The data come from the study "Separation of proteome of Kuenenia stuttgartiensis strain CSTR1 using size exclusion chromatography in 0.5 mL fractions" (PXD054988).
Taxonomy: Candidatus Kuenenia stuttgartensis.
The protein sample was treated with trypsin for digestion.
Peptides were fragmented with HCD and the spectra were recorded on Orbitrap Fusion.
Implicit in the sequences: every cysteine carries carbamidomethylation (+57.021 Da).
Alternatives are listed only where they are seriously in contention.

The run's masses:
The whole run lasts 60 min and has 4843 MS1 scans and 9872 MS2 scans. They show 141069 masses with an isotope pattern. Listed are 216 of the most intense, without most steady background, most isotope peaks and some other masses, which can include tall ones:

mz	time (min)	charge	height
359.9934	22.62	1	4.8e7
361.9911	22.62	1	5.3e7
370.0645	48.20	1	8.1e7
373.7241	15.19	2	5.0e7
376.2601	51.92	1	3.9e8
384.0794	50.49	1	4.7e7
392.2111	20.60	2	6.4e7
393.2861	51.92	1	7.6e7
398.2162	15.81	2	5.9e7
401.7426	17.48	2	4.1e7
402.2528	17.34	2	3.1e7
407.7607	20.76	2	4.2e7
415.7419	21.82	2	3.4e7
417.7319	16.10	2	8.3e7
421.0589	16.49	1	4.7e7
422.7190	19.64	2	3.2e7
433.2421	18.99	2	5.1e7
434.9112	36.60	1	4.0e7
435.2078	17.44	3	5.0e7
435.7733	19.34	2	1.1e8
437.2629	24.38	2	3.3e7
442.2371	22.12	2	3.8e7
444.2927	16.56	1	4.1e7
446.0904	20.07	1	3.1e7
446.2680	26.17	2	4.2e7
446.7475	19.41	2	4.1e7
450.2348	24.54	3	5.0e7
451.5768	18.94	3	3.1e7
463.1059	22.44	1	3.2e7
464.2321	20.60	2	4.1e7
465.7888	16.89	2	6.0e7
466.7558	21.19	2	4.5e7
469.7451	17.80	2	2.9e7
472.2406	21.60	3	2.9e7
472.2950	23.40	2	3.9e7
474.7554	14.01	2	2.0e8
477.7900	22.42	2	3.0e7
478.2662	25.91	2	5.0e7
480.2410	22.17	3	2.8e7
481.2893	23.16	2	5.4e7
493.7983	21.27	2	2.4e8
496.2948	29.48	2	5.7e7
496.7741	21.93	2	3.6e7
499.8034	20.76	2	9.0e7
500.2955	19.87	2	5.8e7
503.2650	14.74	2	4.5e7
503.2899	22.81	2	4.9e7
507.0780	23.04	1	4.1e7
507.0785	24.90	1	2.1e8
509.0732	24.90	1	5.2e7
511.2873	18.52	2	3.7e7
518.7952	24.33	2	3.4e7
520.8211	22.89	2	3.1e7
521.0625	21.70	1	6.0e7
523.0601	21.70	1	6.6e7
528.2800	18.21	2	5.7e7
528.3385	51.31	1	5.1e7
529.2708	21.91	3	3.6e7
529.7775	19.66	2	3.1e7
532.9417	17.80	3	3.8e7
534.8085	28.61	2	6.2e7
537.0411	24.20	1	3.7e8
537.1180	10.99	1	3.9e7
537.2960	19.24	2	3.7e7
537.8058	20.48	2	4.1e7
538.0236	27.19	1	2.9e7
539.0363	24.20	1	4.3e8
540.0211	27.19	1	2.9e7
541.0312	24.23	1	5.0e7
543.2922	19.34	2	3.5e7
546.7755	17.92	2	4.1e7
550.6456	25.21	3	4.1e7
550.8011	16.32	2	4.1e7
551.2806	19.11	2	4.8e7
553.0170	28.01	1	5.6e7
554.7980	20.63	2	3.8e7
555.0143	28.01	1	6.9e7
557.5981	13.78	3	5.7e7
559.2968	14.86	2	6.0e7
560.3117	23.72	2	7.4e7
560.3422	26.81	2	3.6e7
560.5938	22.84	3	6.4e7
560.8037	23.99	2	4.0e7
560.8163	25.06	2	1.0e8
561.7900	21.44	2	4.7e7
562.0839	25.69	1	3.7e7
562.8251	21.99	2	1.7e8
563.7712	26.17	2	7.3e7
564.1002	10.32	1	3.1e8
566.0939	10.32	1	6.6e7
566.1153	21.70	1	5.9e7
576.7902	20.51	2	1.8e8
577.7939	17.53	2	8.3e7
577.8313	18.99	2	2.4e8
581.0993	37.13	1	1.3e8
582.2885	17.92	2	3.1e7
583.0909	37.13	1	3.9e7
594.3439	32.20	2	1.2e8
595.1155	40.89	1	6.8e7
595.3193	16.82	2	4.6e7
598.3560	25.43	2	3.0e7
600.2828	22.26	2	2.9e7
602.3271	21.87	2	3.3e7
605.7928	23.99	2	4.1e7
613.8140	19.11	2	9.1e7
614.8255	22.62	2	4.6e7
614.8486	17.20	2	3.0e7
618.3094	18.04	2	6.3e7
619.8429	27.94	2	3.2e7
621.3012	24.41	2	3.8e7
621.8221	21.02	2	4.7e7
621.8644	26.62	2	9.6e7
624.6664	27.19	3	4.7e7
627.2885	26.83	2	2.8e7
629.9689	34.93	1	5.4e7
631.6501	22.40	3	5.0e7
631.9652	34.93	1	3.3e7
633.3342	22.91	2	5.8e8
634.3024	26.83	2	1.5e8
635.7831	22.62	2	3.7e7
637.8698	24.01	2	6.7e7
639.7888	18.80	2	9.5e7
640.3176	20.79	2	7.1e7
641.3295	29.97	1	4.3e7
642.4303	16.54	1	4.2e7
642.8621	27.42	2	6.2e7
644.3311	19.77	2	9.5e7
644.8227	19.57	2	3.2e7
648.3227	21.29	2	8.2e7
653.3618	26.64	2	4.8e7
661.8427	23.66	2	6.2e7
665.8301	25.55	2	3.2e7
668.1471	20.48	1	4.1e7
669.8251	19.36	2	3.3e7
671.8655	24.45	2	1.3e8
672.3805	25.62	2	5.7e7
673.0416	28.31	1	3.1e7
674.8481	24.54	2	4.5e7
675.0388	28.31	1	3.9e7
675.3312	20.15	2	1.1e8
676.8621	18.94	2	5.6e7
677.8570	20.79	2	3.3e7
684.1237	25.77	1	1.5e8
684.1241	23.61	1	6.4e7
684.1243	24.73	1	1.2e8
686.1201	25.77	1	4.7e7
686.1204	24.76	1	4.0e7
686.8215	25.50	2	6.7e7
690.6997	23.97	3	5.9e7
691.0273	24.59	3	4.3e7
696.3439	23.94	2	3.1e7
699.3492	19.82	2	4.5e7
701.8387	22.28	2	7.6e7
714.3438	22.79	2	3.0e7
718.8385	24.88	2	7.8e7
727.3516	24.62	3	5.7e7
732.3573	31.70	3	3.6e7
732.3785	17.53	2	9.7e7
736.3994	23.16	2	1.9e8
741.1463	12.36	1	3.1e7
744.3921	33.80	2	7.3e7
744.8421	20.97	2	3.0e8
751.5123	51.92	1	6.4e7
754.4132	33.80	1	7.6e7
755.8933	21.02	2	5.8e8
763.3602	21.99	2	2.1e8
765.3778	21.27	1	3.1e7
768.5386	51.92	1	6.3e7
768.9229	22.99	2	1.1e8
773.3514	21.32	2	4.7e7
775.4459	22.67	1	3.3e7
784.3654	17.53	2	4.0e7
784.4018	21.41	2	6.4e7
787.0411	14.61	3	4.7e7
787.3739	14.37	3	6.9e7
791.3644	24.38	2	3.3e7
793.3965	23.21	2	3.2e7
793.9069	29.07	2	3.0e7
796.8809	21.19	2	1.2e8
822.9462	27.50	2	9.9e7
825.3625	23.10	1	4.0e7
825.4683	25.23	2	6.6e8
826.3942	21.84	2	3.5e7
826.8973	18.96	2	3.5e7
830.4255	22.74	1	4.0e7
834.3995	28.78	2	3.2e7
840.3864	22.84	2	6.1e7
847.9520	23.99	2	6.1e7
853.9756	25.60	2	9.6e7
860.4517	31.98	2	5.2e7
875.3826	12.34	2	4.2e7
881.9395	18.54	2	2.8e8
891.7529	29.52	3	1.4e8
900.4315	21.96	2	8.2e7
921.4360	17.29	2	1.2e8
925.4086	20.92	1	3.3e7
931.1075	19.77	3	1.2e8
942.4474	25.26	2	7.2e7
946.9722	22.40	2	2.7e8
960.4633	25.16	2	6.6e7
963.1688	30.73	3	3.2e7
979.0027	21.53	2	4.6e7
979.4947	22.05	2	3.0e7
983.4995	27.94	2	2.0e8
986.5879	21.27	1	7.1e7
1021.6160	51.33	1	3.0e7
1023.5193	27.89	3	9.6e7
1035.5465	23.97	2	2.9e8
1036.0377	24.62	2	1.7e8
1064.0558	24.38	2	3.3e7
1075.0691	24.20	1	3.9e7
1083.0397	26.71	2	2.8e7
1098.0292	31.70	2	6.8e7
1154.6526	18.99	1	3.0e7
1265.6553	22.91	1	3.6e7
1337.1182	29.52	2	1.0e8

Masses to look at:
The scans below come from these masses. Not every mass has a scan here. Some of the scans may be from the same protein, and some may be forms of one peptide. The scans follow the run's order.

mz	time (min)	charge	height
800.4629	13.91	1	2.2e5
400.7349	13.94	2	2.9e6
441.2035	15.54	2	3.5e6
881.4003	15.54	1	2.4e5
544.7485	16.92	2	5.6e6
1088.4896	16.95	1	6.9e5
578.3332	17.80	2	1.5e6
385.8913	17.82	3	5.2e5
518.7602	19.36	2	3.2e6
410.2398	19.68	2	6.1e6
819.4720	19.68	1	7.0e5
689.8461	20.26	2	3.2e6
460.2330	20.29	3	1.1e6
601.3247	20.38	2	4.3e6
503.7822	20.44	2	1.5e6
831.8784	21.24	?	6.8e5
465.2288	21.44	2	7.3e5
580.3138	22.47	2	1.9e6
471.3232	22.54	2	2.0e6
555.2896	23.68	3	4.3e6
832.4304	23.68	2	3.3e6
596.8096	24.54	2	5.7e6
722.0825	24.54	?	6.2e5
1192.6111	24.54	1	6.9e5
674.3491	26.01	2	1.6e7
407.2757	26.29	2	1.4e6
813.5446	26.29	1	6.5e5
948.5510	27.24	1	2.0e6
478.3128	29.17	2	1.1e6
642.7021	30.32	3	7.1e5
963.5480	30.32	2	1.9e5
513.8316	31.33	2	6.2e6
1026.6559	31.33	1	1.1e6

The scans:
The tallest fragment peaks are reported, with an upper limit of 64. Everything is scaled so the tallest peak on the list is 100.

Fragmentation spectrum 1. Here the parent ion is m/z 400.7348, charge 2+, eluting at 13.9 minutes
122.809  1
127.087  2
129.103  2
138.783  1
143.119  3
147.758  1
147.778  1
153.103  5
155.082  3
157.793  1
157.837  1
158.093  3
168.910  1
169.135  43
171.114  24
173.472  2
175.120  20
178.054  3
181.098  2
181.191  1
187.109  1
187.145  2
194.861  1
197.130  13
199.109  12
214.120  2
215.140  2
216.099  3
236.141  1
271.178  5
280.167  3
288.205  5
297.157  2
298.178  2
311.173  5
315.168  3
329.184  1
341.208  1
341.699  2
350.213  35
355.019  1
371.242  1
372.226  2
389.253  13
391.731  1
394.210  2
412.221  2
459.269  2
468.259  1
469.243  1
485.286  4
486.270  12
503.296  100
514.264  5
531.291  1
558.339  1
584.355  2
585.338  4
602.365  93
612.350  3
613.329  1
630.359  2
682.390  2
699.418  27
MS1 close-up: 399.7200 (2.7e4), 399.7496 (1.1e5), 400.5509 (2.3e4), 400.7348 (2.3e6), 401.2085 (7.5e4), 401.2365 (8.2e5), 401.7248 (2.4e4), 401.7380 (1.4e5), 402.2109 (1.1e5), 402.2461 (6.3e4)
Marked peaks: y1 = 175.120; y2 = 288.205; y3 = 389.253; y4 = 503.296; y5 = 602.365; y6 = 699.418; y6 2+ = 350.213; b2 = 199.109; b3 = 298.178; b4 = 412.221; y1-NH3 = 158.093; y2-NH3 = 271.178; y3-H2O = 371.242; y3-NH3 = 372.226; y4-H2O = 485.286; y4-NH3 = 486.270; y5-H2O = 584.355; y5-NH3 = 585.338; y6-NH3 = 682.390; y6-H2O 2+ = 341.208; y6-NH3 2+ = 341.699; b2-H2O = 181.098; b3-H2O = 280.167; b4-H2O = 394.210; a2 = 171.114; parent-H2O 2+ = 391.731; int. PV-CO = 169.135; int. TI-CO = 187.145; int. PV = 197.130; int. VN = 214.120; int. TI = 215.140; int. NT = 216.099; int. VNT-H2O = 297.157; int. PVN = 311.173; int. VNT = 315.168; int. NTI = 329.184
Putative IDs:
  TPVNTIR (prob. 99%)
From: DNA gyrase subunit A (gyrA, Q1PZI6, Kuenenia stuttgartiensis)

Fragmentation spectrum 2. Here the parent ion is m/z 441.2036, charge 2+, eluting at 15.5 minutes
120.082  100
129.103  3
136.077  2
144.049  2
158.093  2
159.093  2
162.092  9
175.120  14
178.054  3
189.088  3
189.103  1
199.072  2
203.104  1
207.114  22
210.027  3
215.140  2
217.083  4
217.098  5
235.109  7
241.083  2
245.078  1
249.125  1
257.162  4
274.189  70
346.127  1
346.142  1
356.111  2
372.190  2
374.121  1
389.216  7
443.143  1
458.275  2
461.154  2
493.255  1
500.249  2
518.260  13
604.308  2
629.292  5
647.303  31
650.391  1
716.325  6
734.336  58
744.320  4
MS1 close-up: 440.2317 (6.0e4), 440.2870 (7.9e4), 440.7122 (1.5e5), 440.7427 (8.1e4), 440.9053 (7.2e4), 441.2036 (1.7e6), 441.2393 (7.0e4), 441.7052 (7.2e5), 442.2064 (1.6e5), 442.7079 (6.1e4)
Marked peaks: y1 = 175.120; y2 = 274.189; y3 = 389.216; y4 = 518.260; y5 = 647.303; y6 = 734.336; b2 = 235.109; y1-NH3 = 158.093; y2-NH3 = 257.162; y3-NH3 = 372.190; y4-H2O = 500.249; y5-H2O = 629.292; y6-H2O = 716.325; b2-H2O = 217.098; b3-H2O = 346.142; a2 = 207.114; int. SE-CO = 189.088; int. SE-H2O = 199.072; int. SE = 217.083; int. ED = 245.078; int. SEE = 346.127; int. EED-H2O = 356.111; int. EED = 374.121; int. SEED = 461.154; immonium F = 120.082
Putative IDs:
  FSEEDVR (prob. 99%)
From: DNA gyrase subunit A (gyrA, Q1PZI6, Kuenenia stuttgartiensis)

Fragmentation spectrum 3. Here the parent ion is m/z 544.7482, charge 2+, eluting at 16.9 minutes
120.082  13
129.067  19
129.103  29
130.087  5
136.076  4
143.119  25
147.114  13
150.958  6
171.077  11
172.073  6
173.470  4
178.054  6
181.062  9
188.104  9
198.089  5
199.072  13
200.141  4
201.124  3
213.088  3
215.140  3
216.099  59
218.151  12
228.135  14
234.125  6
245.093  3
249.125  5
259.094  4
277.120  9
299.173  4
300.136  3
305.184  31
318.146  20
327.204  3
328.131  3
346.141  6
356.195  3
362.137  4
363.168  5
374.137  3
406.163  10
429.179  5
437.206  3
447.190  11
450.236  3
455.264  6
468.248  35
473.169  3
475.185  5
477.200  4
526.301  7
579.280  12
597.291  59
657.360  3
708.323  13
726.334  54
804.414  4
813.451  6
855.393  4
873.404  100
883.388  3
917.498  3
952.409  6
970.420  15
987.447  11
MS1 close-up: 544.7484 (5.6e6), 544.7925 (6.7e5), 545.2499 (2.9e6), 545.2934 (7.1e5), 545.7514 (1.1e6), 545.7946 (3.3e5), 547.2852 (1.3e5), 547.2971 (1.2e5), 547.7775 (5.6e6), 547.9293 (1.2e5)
Marked peaks: y1 = 147.114; y2 = 218.151; y3 = 305.184; y4 = 468.248; y5 = 597.291; y6 = 726.334; y7 = 873.404; y7 2+ = 437.206; y8 = 987.447; b2 = 216.099; b3 = 363.168; y1-H2O = 129.103; y1-NH3 = 130.087; y2-H2O = 200.141; y2-NH3 = 201.124; y4-H2O = 450.236; y5-H2O = 579.280; y6-H2O = 708.323; y7-H2O = 855.393; y8-NH3 = 970.420; b2-H2O = 198.089; b2-NH3 = 199.072; b3-NH3 = 346.141; b4-NH3 = 475.185; a2 = 188.104; int. FE-CO = 249.125; int. EE = 259.094; int. FE = 277.120; int. FEE = 406.163; immonium F = 120.082; immonium Y = 136.076
Putative IDs:
  TNFEEYSAK (prob. 99%)
From: DNA gyrase subunit A (gyrA, Q1PZI6, Kuenenia stuttgartiensis)

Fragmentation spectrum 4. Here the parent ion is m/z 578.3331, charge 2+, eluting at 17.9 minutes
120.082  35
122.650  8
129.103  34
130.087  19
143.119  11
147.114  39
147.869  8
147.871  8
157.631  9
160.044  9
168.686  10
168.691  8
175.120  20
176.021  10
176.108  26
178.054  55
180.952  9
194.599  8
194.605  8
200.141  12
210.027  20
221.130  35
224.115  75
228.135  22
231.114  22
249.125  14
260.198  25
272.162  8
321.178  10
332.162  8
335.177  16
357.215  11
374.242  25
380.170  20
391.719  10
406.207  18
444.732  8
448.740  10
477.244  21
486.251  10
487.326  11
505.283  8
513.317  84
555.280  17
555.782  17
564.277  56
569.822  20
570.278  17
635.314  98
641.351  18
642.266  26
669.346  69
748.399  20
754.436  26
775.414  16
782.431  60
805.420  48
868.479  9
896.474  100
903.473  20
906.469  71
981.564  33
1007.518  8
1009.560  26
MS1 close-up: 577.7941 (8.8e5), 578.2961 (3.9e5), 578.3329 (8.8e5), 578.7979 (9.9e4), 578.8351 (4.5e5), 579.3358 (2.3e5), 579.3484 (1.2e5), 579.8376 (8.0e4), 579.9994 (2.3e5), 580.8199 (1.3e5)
Marked peaks: y1 = 147.114; y2 = 260.198; y3 = 374.242; y4 = 487.326; b6 = 570.278; b7 = 669.346; b7 2+ = 335.177; b8 = 782.431; b8 2+ = 391.719; b9 = 896.474; b9 2+ = 448.740; b10 = 1009.560; b10 2+ = 505.283; y1-H2O = 129.103; y1-NH3 = 130.087; y3-NH3 = 357.215; a7 = 641.351; a8 = 754.436; a9 = 868.479; a10 = 981.564; parent-NH3 2+ = 569.822
Putative IDs:
  NRGGQGVINIK (prob. 85%)
  other (prob. 15%)
From: DNA gyrase subunit A (gyrA, Q1PZI6, Kuenenia stuttgartiensis)

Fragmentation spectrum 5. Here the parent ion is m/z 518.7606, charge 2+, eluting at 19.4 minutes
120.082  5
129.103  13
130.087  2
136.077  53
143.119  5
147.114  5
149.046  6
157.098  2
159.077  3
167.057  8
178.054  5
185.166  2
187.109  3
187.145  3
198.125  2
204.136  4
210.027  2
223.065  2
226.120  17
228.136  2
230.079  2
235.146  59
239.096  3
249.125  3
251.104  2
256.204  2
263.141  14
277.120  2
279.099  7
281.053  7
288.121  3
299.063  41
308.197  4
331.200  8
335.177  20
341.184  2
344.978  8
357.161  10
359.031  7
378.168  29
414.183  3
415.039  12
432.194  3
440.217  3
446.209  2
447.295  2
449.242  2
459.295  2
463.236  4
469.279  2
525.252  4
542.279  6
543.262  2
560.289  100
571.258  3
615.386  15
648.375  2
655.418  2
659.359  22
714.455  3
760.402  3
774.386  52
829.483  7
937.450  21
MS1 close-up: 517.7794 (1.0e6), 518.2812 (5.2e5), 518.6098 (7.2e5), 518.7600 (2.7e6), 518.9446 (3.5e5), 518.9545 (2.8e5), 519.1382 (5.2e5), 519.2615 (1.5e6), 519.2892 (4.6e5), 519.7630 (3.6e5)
Marked peaks: y1 = 147.114; y2 = 204.136; y3 = 335.177; y4 = 463.236; y5 = 560.289; y6 = 659.359; y7 = 774.386; y8 = 937.450; b2 = 263.141; b3 = 378.168; y1-H2O = 129.103; y1-NH3 = 130.087; y2-NH3 = 187.109; y4-NH3 = 446.209; y5-NH3 = 543.262; a2 = 235.146; int. PQ-CO = 198.125; int. PQ = 226.120; int. YD-CO = 251.104; int. YD = 279.099; int. PQM = 357.161; int. PQMG = 414.183; int. DVPQ = 440.217; immonium Y = 136.077
Putative IDs:
  VYDVPQMGK (prob. 99%)
From: DNA gyrase subunit A (gyrA, Q1PZI6, Kuenenia stuttgartiensis)

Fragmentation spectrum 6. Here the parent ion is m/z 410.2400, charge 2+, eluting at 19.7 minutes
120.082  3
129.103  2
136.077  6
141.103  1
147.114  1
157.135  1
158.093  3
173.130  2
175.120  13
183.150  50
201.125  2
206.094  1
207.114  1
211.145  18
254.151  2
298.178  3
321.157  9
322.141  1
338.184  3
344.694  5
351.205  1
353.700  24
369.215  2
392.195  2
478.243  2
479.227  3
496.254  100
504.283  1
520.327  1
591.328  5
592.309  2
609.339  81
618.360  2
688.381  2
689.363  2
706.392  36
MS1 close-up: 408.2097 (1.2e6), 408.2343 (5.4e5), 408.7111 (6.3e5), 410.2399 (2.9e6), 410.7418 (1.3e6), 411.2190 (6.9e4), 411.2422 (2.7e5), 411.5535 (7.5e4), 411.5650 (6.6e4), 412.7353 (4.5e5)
Marked peaks: y1 = 175.120; y2 = 338.184; y4 = 496.254; y5 = 609.339; y6 = 706.392; y6 2+ = 353.700; b2 = 211.145; y1-NH3 = 158.093; y2-NH3 = 321.157; y3-NH3 = 392.195; y4-H2O = 478.243; y4-NH3 = 479.227; y5-H2O = 591.328; y5-NH3 = 592.309; y6-H2O = 688.381; y6-NH3 = 689.363; y6-H2O 2+ = 344.694; a2 = 183.150; int. LS-CO = 173.130; int. LS = 201.125; int. PLS = 298.178; int. SAY = 322.141; int. PLSA = 369.215; immonium Y = 136.077
Putative IDs:
  LPLSAYR (prob. 90%)
From: DNA gyrase subunit A (gyrA, Q1PZI6, Kuenenia stuttgartiensis)

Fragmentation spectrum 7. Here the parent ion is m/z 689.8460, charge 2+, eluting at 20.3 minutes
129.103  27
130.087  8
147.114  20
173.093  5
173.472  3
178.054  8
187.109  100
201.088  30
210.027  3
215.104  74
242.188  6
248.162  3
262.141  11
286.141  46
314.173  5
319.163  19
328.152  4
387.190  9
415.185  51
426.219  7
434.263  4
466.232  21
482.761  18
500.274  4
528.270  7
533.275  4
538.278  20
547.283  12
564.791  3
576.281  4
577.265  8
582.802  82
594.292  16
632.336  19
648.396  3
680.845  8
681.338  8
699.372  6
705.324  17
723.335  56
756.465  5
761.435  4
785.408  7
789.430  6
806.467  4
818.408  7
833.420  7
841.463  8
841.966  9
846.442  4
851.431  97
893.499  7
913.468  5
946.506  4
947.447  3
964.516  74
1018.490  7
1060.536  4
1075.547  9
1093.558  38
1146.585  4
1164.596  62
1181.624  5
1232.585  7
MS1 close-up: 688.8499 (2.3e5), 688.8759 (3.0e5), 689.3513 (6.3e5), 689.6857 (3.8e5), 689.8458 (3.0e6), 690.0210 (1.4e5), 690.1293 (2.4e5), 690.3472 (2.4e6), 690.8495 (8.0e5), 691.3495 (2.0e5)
Marked peaks: y1 = 147.114; y2 = 262.141; y3 = 319.163; y4 = 466.232; y5 = 594.292; y6 = 723.335; y7 = 851.431; y7 2+ = 426.219; y8 = 964.516; y8 2+ = 482.761; y9 = 1093.558; y9 2+ = 547.283; y10 = 1164.596; y10 2+ = 582.802; y11 2+ = 632.336; b2 = 215.104; b3 = 286.141; b4 = 415.185; b5 = 528.270; b7 = 785.408; b8 = 913.468; b9 = 1060.536; b11 = 1232.585; y1-H2O = 129.103; y1-NH3 = 130.087; y5-H2O = 576.281; y5-NH3 = 577.265; y6-H2O = 705.324; y7-H2O = 833.420; y8-H2O = 946.506; y9-H2O = 1075.547; y9-H2O 2+ = 538.278; y10-H2O = 1146.585; a2 = 187.109; a5 = 500.274; parent-H2O 2+ = 680.845; parent-NH3 2+ = 681.338; int. AE-CO = 173.093; int. AE = 201.088; int. IK = 242.188; int. AEI = 314.173; int. KEQF = 533.275
Putative IDs:
  DVAEIKEQFGDK (prob. 99%)
From: DNA gyrase subunit A (gyrA, Q1PZI6, Kuenenia stuttgartiensis)
Probable second peptide in the scan: EVTGVSGTTLSVTK (2+), giving y2 = 248.162; b4 = 387.190; y4 = 434.263; y6 = 648.396; y8 = 806.467; y9 = 893.499

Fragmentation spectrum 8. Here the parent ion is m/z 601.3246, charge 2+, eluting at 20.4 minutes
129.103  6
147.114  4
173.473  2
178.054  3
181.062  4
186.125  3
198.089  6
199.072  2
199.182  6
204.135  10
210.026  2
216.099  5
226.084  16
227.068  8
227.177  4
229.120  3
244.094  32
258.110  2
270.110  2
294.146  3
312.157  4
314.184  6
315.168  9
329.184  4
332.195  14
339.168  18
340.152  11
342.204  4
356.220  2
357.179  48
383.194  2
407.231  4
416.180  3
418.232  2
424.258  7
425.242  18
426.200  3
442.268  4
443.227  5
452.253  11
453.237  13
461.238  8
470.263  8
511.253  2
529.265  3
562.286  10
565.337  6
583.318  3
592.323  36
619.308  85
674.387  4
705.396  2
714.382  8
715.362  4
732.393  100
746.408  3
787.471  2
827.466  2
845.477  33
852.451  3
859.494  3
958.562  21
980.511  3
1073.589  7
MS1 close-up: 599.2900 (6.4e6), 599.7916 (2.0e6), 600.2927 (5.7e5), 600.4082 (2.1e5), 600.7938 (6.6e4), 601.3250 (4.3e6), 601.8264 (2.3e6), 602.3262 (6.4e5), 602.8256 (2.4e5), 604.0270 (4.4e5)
Marked peaks: y1 = 147.114; y2 = 204.135; y3 = 332.195; y4 = 461.238; y5 = 562.286; y6 = 619.308; y7 = 732.393; y8 = 845.477; y9 = 958.562; y10 = 1073.589; b2 = 244.094; b3 = 357.179; b4 = 470.263; y1-H2O = 129.103; y2-H2O = 186.125; y3-H2O = 314.184; y3-NH3 = 315.168; y4-H2O = 443.227; y7-H2O = 714.382; y7-NH3 = 715.362; y8-H2O = 827.466; b2-H2O = 226.084; b2-NH3 = 227.068; b3-H2O = 339.168; b3-NH3 = 340.152; b4-H2O = 452.253; b4-NH3 = 453.237; b5-H2O = 565.337; b8-H2O = 852.451; b9-H2O = 980.511; a2 = 216.099; a3 = 329.184; a4 = 442.268; parent-H2O 2+ = 592.323; int. LI-CO = 199.182; int. LI = 227.177; int. DL = 229.120; int. EQ = 258.110; int. DLI = 342.204; int. GTEQ = 416.180
Putative IDs:
  QDLILGTEQGK (prob. 99%)
From: DNA gyrase subunit A (gyrA, Q1PZI6, Kuenenia stuttgartiensis)

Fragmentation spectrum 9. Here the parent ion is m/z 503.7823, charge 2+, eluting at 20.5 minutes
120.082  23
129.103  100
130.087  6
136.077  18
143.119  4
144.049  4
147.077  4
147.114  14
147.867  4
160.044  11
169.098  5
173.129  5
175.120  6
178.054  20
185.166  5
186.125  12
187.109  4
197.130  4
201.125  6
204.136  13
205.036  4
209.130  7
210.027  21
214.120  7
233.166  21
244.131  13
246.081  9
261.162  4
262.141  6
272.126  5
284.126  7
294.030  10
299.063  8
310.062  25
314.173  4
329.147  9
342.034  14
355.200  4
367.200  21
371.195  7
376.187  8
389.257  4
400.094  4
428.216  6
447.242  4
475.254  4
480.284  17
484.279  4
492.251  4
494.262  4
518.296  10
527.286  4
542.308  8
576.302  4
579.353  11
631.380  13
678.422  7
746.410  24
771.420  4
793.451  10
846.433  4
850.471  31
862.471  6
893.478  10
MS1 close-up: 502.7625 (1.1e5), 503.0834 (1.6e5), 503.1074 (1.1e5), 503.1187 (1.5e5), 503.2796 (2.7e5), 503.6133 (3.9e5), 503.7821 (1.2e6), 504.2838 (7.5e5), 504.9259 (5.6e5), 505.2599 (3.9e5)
Marked peaks: y1 = 147.114; y2 = 262.141; y5 = 518.296; y6 = 631.380; y7 = 746.410; y8 = 893.478; y8 2+ = 447.242; b2 = 261.162; b3 = 376.187; y1-H2O = 129.103; y1-NH3 = 130.087; y2-H2O = 244.131; a2 = 233.166; immonium F = 120.082
Putative IDs:
  LFDIGKADK (prob. 99%)
From: DNA gyrase subunit A (gyrA, Q1PZI6, Kuenenia stuttgartiensis)

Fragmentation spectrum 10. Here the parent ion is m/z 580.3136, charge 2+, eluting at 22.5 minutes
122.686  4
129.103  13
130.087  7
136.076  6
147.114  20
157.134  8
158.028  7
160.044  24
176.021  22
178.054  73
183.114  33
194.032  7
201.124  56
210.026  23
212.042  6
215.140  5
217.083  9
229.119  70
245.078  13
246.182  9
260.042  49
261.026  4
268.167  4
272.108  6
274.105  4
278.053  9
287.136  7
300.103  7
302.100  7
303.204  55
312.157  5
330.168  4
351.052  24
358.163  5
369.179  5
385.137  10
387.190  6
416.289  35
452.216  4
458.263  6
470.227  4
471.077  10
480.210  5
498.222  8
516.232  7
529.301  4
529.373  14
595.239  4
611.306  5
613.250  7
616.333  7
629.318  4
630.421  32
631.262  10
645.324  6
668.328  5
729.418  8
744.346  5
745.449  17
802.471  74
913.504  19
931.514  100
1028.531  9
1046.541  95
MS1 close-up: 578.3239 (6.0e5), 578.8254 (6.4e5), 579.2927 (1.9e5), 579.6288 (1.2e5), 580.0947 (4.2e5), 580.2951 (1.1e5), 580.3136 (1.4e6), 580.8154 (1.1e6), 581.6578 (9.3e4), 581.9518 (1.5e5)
Marked peaks: y1 = 147.114; y2 = 246.182; y3 = 303.204; y4 = 416.289; y5 = 529.373; y6 = 630.421; y7 = 745.449; y8 = 802.471; y9 = 931.514; y10 = 1046.541; b2 = 229.119; b3 = 358.163; b6 = 631.262; b7 = 744.346; y1-H2O = 129.103; y1-NH3 = 130.087; y9-H2O = 913.504; y10-H2O = 1028.531; b6-H2O = 613.250; a2 = 201.124; a3 = 330.168; int. TL = 215.140; int. DT = 217.083; int. DE = 245.078; int. GDT = 274.105; int. DEG = 302.100; int. GDTL = 387.190
Putative IDs:
  LDEGDTLIGVK (prob. 99%)
From: DNA gyrase subunit A (gyrA, Q1PZI6, Kuenenia stuttgartiensis)

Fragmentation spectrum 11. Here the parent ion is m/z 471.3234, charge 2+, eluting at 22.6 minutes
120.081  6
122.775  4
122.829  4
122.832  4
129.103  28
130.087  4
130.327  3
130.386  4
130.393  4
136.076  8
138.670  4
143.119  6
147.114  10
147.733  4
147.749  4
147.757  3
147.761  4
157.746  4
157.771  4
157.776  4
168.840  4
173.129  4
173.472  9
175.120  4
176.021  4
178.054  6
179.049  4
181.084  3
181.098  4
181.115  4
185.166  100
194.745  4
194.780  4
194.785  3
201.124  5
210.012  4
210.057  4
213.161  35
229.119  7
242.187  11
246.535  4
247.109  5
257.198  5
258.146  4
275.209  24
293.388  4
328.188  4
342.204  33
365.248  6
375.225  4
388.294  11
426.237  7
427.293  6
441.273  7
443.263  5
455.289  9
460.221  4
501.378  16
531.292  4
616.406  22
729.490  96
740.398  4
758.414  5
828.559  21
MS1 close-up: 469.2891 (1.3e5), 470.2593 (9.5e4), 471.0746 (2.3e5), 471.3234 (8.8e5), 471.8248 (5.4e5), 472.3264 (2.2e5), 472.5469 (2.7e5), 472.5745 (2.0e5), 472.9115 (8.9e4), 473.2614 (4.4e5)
Marked peaks: y1 = 147.114; y2 = 275.209; y3 = 388.294; y4 = 501.378; y5 = 616.406; y6 = 729.490; y6 2+ = 365.248; y7 = 828.559; b2 = 213.161; b4 = 441.273; y1-H2O = 129.103; y1-NH3 = 130.087; y2-H2O = 257.198; a2 = 185.166; int. LD-CO = 201.124; int. LD = 229.119; int. IK = 242.187; int. VLD = 328.188; int. LDI = 342.204; int. LDII = 455.289
Putative IDs:
  LVLDIIKK (prob. 99%)
From: DNA gyrase subunit A (gyrA, Q1PZI6, Kuenenia stuttgartiensis)

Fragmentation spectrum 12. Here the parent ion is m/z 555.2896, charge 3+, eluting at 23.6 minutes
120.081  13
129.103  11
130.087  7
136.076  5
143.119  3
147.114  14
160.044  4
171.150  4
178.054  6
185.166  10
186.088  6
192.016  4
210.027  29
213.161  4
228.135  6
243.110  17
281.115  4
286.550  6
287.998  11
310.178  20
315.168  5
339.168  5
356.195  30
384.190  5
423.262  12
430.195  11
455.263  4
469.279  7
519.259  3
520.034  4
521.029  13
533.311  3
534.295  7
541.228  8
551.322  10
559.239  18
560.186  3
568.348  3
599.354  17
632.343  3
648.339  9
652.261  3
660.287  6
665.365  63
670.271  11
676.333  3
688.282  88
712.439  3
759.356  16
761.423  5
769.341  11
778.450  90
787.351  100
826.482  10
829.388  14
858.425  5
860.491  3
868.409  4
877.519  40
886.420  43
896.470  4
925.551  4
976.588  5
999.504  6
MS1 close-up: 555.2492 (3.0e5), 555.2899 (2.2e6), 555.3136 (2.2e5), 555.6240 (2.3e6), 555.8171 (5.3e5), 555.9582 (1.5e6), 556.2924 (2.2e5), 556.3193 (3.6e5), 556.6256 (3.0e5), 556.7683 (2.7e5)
Marked peaks: y1 = 147.114; y2 = 310.178; y3 = 423.262; y4 = 551.322; y5 = 665.365; y6 = 778.450; y7 = 877.519; y8 = 976.588; b3 = 315.168; b4 = 430.195; b5 = 559.239; b6 = 688.282; b7 = 787.351; b8 = 886.420; b9 = 999.504; y1-H2O = 129.103; y1-NH3 = 130.087; y4-H2O = 533.311; y4-NH3 = 534.295; y5-NH3 = 648.339; y6-NH3 = 761.423; y7-NH3 = 860.491; b5-H2O = 541.228; b6-H2O = 670.271; b7-H2O = 769.341; b8-H2O = 868.409; a6 = 660.287; a7 = 759.356; a8 = 858.425; int. VL-CO = 185.166; int. VL = 213.161; int. LN = 228.135; int. NQ = 243.110; int. LNQ = 356.195; int. VLNQ = 455.263; int. LNQL = 469.279; int. NQLY = 519.259; immonium Y = 136.076
Putative IDs:
  KGEDEEVVLNQLYK (prob. 99%)
From: DNA gyrase subunit A (gyrA, Q1PZI6, Kuenenia stuttgartiensis)

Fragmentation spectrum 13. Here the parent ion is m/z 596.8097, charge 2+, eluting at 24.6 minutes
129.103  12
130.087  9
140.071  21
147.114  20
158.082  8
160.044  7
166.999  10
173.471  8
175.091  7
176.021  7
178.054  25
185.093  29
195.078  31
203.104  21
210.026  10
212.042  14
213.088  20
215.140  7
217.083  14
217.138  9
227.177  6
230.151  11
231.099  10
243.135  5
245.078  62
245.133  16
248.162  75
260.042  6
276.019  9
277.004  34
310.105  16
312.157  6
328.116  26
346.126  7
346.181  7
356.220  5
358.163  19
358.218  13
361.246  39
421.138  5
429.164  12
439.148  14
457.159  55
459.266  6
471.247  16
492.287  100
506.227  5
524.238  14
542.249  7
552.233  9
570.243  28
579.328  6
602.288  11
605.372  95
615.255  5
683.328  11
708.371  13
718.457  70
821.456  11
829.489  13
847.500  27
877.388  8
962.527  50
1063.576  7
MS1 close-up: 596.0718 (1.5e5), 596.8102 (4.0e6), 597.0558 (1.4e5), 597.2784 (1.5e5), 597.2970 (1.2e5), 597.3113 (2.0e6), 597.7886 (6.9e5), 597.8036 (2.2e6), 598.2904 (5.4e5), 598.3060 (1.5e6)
Marked peaks: y1 = 147.114; y2 = 248.162; y3 = 361.246; y4 = 492.287; y5 = 605.372; y6 = 718.457; y7 = 847.500; y8 = 962.527; y9 = 1063.576; b2 = 231.099; b3 = 346.126; y1-H2O = 129.103; y1-NH3 = 130.087; y2-H2O = 230.151; y7-H2O = 829.489; b2-H2O = 213.088; b3-H2O = 328.116; b4-H2O = 457.159; b5-H2O = 570.243; b6-H2O = 683.328; a2 = 203.104; int. IT = 215.140; int. TD = 217.083; int. IM-CO = 217.138; int. LI = 227.177; int. EL = 243.135; int. DE = 245.078; int. IM = 245.133; int. MIT = 346.181; int. ELI = 356.220; int. DEL = 358.163; int. LIM = 358.218; int. IMIT = 459.266; int. DELI = 471.247
Putative IDs:
  ETDELIMITK (prob. 99%)
From: DNA gyrase subunit A (gyrA, Q1PZI6, Kuenenia stuttgartiensis)

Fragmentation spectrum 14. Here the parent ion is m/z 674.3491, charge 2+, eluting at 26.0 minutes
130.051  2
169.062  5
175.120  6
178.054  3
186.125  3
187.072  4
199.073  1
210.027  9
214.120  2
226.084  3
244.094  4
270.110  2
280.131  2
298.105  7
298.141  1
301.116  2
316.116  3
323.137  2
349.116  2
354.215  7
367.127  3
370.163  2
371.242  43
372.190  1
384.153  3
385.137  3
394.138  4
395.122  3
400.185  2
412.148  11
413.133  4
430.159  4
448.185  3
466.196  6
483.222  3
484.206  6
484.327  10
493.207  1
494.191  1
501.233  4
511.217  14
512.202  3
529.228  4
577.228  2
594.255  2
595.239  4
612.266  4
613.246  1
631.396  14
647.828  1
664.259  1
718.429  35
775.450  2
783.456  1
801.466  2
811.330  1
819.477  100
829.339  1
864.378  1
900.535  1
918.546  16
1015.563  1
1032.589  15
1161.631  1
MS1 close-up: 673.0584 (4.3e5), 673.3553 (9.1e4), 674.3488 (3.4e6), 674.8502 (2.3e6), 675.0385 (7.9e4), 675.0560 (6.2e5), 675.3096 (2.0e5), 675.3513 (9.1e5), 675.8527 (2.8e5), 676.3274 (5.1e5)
Marked peaks: y1 = 175.120; y3 = 371.242; y4 = 484.327; y5 = 631.396; y6 = 718.429; y7 = 819.477; y8 = 918.546; y9 = 1032.589; y10 = 1161.631; b2 = 187.072; b3 = 316.116; b4 = 430.159; b5 = 529.228; b8 = 864.378; y3-NH3 = 354.215; y7-H2O = 801.466; y8-H2O = 900.535; y9-NH3 = 1015.563; b2-H2O = 169.062; b3-H2O = 298.105; b4-H2O = 412.148; b4-NH3 = 413.133; b5-H2O = 511.217; b5-NH3 = 512.202; b6-H2O = 612.266; b6-NH3 = 613.246; a5 = 501.233; int. NV-CO = 186.125; int. NV = 214.120; int. EN-H2O = 226.084; int. EN = 244.094; int. GEN = 301.116; int. GENV = 400.185
Putative IDs:
  EGENVTSFIPVR (prob. 99%)
From: DNA gyrase subunit A (gyrA, Q1PZI6, Kuenenia stuttgartiensis)

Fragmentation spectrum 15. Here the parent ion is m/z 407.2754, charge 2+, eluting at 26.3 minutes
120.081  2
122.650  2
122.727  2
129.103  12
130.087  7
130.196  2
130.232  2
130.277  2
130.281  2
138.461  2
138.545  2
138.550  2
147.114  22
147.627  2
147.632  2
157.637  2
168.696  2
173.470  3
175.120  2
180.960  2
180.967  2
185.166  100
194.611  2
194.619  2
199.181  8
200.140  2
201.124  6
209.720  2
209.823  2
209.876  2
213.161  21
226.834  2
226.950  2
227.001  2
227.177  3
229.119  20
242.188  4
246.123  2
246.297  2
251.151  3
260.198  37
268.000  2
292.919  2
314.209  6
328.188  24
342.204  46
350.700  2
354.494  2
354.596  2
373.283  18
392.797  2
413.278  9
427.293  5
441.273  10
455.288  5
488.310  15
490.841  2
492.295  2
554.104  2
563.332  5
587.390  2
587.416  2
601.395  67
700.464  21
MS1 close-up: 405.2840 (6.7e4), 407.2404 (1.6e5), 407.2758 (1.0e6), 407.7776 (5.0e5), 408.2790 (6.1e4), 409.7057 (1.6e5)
Relative to scan 11, this peptide measures about 128.10 Da lighter. Shared peaks include that scan's b2, b4 and y1. Moved by the same mass: that scan's y3 to 260.198 (y2 here), y4 to 373.283 (y3 here), y5 to 488.310 (y4 here), y6 to 601.395 (y5 here), y7 to 700.464 (y6 here).
Marked peaks: y1 = 147.114; y2 = 260.198; y3 = 373.283; y4 = 488.310; y5 = 601.395; y6 = 700.464; b2 = 213.161; b4 = 441.273; y1-H2O = 129.103; y1-NH3 = 130.087; y2-H2O = 242.188; a2 = 185.166; a4 = 413.278; int. II-CO = 199.181; int. LD-CO = 201.124; int. II = 227.177; int. LD = 229.119; int. VLD = 328.188; int. LDI = 342.204; int. LDII = 455.288
Putative IDs:
  LVLDIIK (prob. 99%)
From: DNA gyrase subunit A (gyrA, Q1PZI6, Kuenenia stuttgartiensis)

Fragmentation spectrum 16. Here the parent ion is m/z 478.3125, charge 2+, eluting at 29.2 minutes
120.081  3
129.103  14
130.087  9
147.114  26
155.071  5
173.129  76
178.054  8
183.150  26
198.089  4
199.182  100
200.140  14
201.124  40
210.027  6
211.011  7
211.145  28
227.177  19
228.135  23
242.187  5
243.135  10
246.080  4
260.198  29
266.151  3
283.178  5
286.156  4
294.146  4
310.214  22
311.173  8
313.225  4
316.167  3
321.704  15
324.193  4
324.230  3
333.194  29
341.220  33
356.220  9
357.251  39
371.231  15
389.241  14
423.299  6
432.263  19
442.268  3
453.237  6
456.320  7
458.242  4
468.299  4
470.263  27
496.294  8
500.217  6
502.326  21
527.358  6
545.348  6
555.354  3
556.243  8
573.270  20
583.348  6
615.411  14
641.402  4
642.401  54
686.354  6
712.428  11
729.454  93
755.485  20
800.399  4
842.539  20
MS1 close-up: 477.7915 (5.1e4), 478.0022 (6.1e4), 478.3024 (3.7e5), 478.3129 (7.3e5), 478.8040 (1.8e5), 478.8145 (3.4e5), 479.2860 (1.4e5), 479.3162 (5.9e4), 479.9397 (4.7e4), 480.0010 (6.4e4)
Marked peaks: y1 = 147.114; y2 = 260.198; y3 = 389.241; y4 = 502.326; y5 = 615.411; y6 = 729.454; y7 = 842.539; b2 = 227.177; b3 = 341.220; y1-H2O = 129.103; y1-NH3 = 130.087; y2-H2O = 242.187; y3-H2O = 371.231; y6-NH3 = 712.428; b3-NH3 = 324.193; a2 = 199.182; a3 = 313.225; int. LLE = 356.220; int. NLLE = 470.263
Putative IDs:
  LINLLELK (prob. 99%)
From: DNA gyrase subunit A (gyrA, Q1PZI6, Kuenenia stuttgartiensis)

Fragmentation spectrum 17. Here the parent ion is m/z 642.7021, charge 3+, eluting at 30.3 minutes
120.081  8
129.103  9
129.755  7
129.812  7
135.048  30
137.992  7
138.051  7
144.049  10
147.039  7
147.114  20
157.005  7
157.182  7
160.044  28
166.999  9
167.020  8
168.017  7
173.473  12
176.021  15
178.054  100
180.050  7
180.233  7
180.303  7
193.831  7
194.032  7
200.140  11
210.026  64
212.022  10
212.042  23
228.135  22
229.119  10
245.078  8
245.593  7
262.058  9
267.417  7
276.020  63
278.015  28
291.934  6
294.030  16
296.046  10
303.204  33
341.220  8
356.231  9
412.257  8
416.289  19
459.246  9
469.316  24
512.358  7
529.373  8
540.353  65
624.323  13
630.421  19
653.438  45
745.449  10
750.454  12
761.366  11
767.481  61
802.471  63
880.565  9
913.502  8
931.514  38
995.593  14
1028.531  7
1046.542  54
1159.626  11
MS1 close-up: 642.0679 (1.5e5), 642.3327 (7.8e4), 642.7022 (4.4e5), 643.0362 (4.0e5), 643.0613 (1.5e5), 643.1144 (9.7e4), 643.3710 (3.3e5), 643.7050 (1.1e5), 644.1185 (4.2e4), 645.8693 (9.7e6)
Against scan 10, this peptide measures about 766.47 Da heavier. Recurring here: scan 10's y3, y4, y5, y6, y7, y8, y9 and y10. Moved by the same mass: scan 10's b2 to 995.593 (b10 here).
Marked peaks: y1 = 147.114; y3 = 303.204; y4 = 416.289; y5 = 529.373; y6 = 630.421; y7 = 745.449; y8 = 802.471; y9 = 931.514; y10 = 1046.542; y11 = 1159.626; b4 = 356.231; b5 = 469.316; b6 = 540.353; b7 = 653.438; b8 = 767.481; b9 = 880.565; b10 = 995.593; y1-H2O = 129.103; y9-H2O = 913.502; y10-H2O = 1028.531; b8-NH3 = 750.454; a6 = 512.358; int. IN-CO = 200.140; int. IN = 228.135; int. LD = 229.119; int. DE = 245.078; int. INL = 341.220; int. IAIN = 412.257
Putative IDs:
  KGGIIAINLDEGDTLIGVK (prob. 99%)
From: DNA gyrase subunit A (gyrA, Q1PZI6, Kuenenia stuttgartiensis)

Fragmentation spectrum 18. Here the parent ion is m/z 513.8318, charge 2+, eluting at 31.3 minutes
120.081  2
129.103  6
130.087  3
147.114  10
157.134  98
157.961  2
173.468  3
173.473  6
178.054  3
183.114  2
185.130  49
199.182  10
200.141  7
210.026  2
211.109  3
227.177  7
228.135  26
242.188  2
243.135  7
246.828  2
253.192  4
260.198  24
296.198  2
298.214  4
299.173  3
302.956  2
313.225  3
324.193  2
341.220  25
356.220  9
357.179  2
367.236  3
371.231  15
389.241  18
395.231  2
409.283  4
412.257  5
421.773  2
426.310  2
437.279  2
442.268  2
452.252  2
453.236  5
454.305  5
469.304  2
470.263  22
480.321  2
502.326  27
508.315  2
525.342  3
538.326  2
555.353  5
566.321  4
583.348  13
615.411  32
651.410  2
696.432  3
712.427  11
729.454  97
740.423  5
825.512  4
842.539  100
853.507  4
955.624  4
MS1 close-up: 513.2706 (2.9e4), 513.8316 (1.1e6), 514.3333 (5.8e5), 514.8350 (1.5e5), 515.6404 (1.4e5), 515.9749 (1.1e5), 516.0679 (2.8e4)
Relative to scan 16, this peptide measures about 71.04 Da heavier. The peaks in common include that scan's y1, y2, y3, y4, y5, y6 and y7. Moved by the same mass: that scan's b2 to 298.214 (b3 here), b3 to 412.257 (b4 here).
Marked peaks: y1 = 147.114; y2 = 260.198; y3 = 389.241; y4 = 502.326; y5 = 615.411; y6 = 729.454; y7 = 842.539; y7 2+ = 421.773; y8 = 955.624; b2 = 185.130; b3 = 298.214; b4 = 412.257; b5 = 525.342; y1-H2O = 129.103; y1-NH3 = 130.087; y2-H2O = 242.188; y3-H2O = 371.231; y6-NH3 = 712.427; y7-NH3 = 825.512; b4-NH3 = 395.231; b5-NH3 = 508.315; a2 = 157.134; int. LI-CO = 199.182; int. IN-CO = 200.141; int. LI = 227.177; int. IN = 228.135; int. LE = 243.135; int. LIN = 341.220; int. LLE = 356.220; int. LINL = 454.305; int. LLEL = 469.304; int. NLLE = 470.263
Putative IDs:
  ALINLLELK (prob. 99%)
From: DNA gyrase subunit A (gyrA, Q1PZI6, Kuenenia stuttgartiensis)

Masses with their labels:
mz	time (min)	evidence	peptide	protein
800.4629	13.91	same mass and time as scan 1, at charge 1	TPVNTIR	gyrA
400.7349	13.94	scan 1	TPVNTIR	gyrA
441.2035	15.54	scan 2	FSEEDVR	gyrA
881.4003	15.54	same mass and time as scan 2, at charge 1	FSEEDVR	gyrA
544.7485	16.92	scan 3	TNFEEYSAK	gyrA
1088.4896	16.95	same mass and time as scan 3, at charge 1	TNFEEYSAK	gyrA
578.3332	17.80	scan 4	NRGGQGVINIK	gyrA
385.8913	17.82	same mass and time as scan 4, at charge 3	NRGGQGVINIK	gyrA
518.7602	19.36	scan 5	VYDVPQMGK	gyrA
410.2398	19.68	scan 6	LPLSAYR	gyrA
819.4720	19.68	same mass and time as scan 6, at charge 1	LPLSAYR	gyrA
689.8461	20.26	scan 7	DVAEIKEQFGDK	gyrA
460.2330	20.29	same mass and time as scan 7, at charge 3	DVAEIKEQFGDK	gyrA
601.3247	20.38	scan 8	QDLILGTEQGK	gyrA
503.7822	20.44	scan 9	LFDIGKADK	gyrA
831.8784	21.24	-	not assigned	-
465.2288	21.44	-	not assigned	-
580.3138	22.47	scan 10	LDEGDTLIGVK	gyrA
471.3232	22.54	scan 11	LVLDIIKK	gyrA
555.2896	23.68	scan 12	KGEDEEVVLNQLYK	gyrA
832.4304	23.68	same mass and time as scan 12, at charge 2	KGEDEEVVLNQLYK	gyrA
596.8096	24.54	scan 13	ETDELIMITK	gyrA
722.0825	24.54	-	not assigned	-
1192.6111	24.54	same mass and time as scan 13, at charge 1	ETDELIMITK	gyrA
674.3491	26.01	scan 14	EGENVTSFIPVR	gyrA
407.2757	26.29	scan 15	LVLDIIK	gyrA
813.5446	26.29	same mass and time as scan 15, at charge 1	LVLDIIK	gyrA
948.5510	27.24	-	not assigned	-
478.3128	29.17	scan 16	LINLLELK	gyrA
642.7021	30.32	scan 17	KGGIIAINLDEGDTLIGVK	gyrA
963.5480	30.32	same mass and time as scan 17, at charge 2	KGGIIAINLDEGDTLIGVK	gyrA
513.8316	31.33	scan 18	ALINLLELK	gyrA
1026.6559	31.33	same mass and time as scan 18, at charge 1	ALINLLELK	gyrA

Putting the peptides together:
- Scans 1, 2, 3, 4, 5, 6, 7, 8, 9, 10, 11, 12, 13, 14, 15, 16, 17 and 18: 18 peptides of DNA gyrase subunit A (gyrA, Q1PZI6, Kuenenia stuttgartiensis). These scans cover residues 308-321, 462-481, 517-523, 569-577, 583-603, 632-650, 656-666, 670-676, 720-739, 755-764, 771-777 and 788-796 of its 838 residues.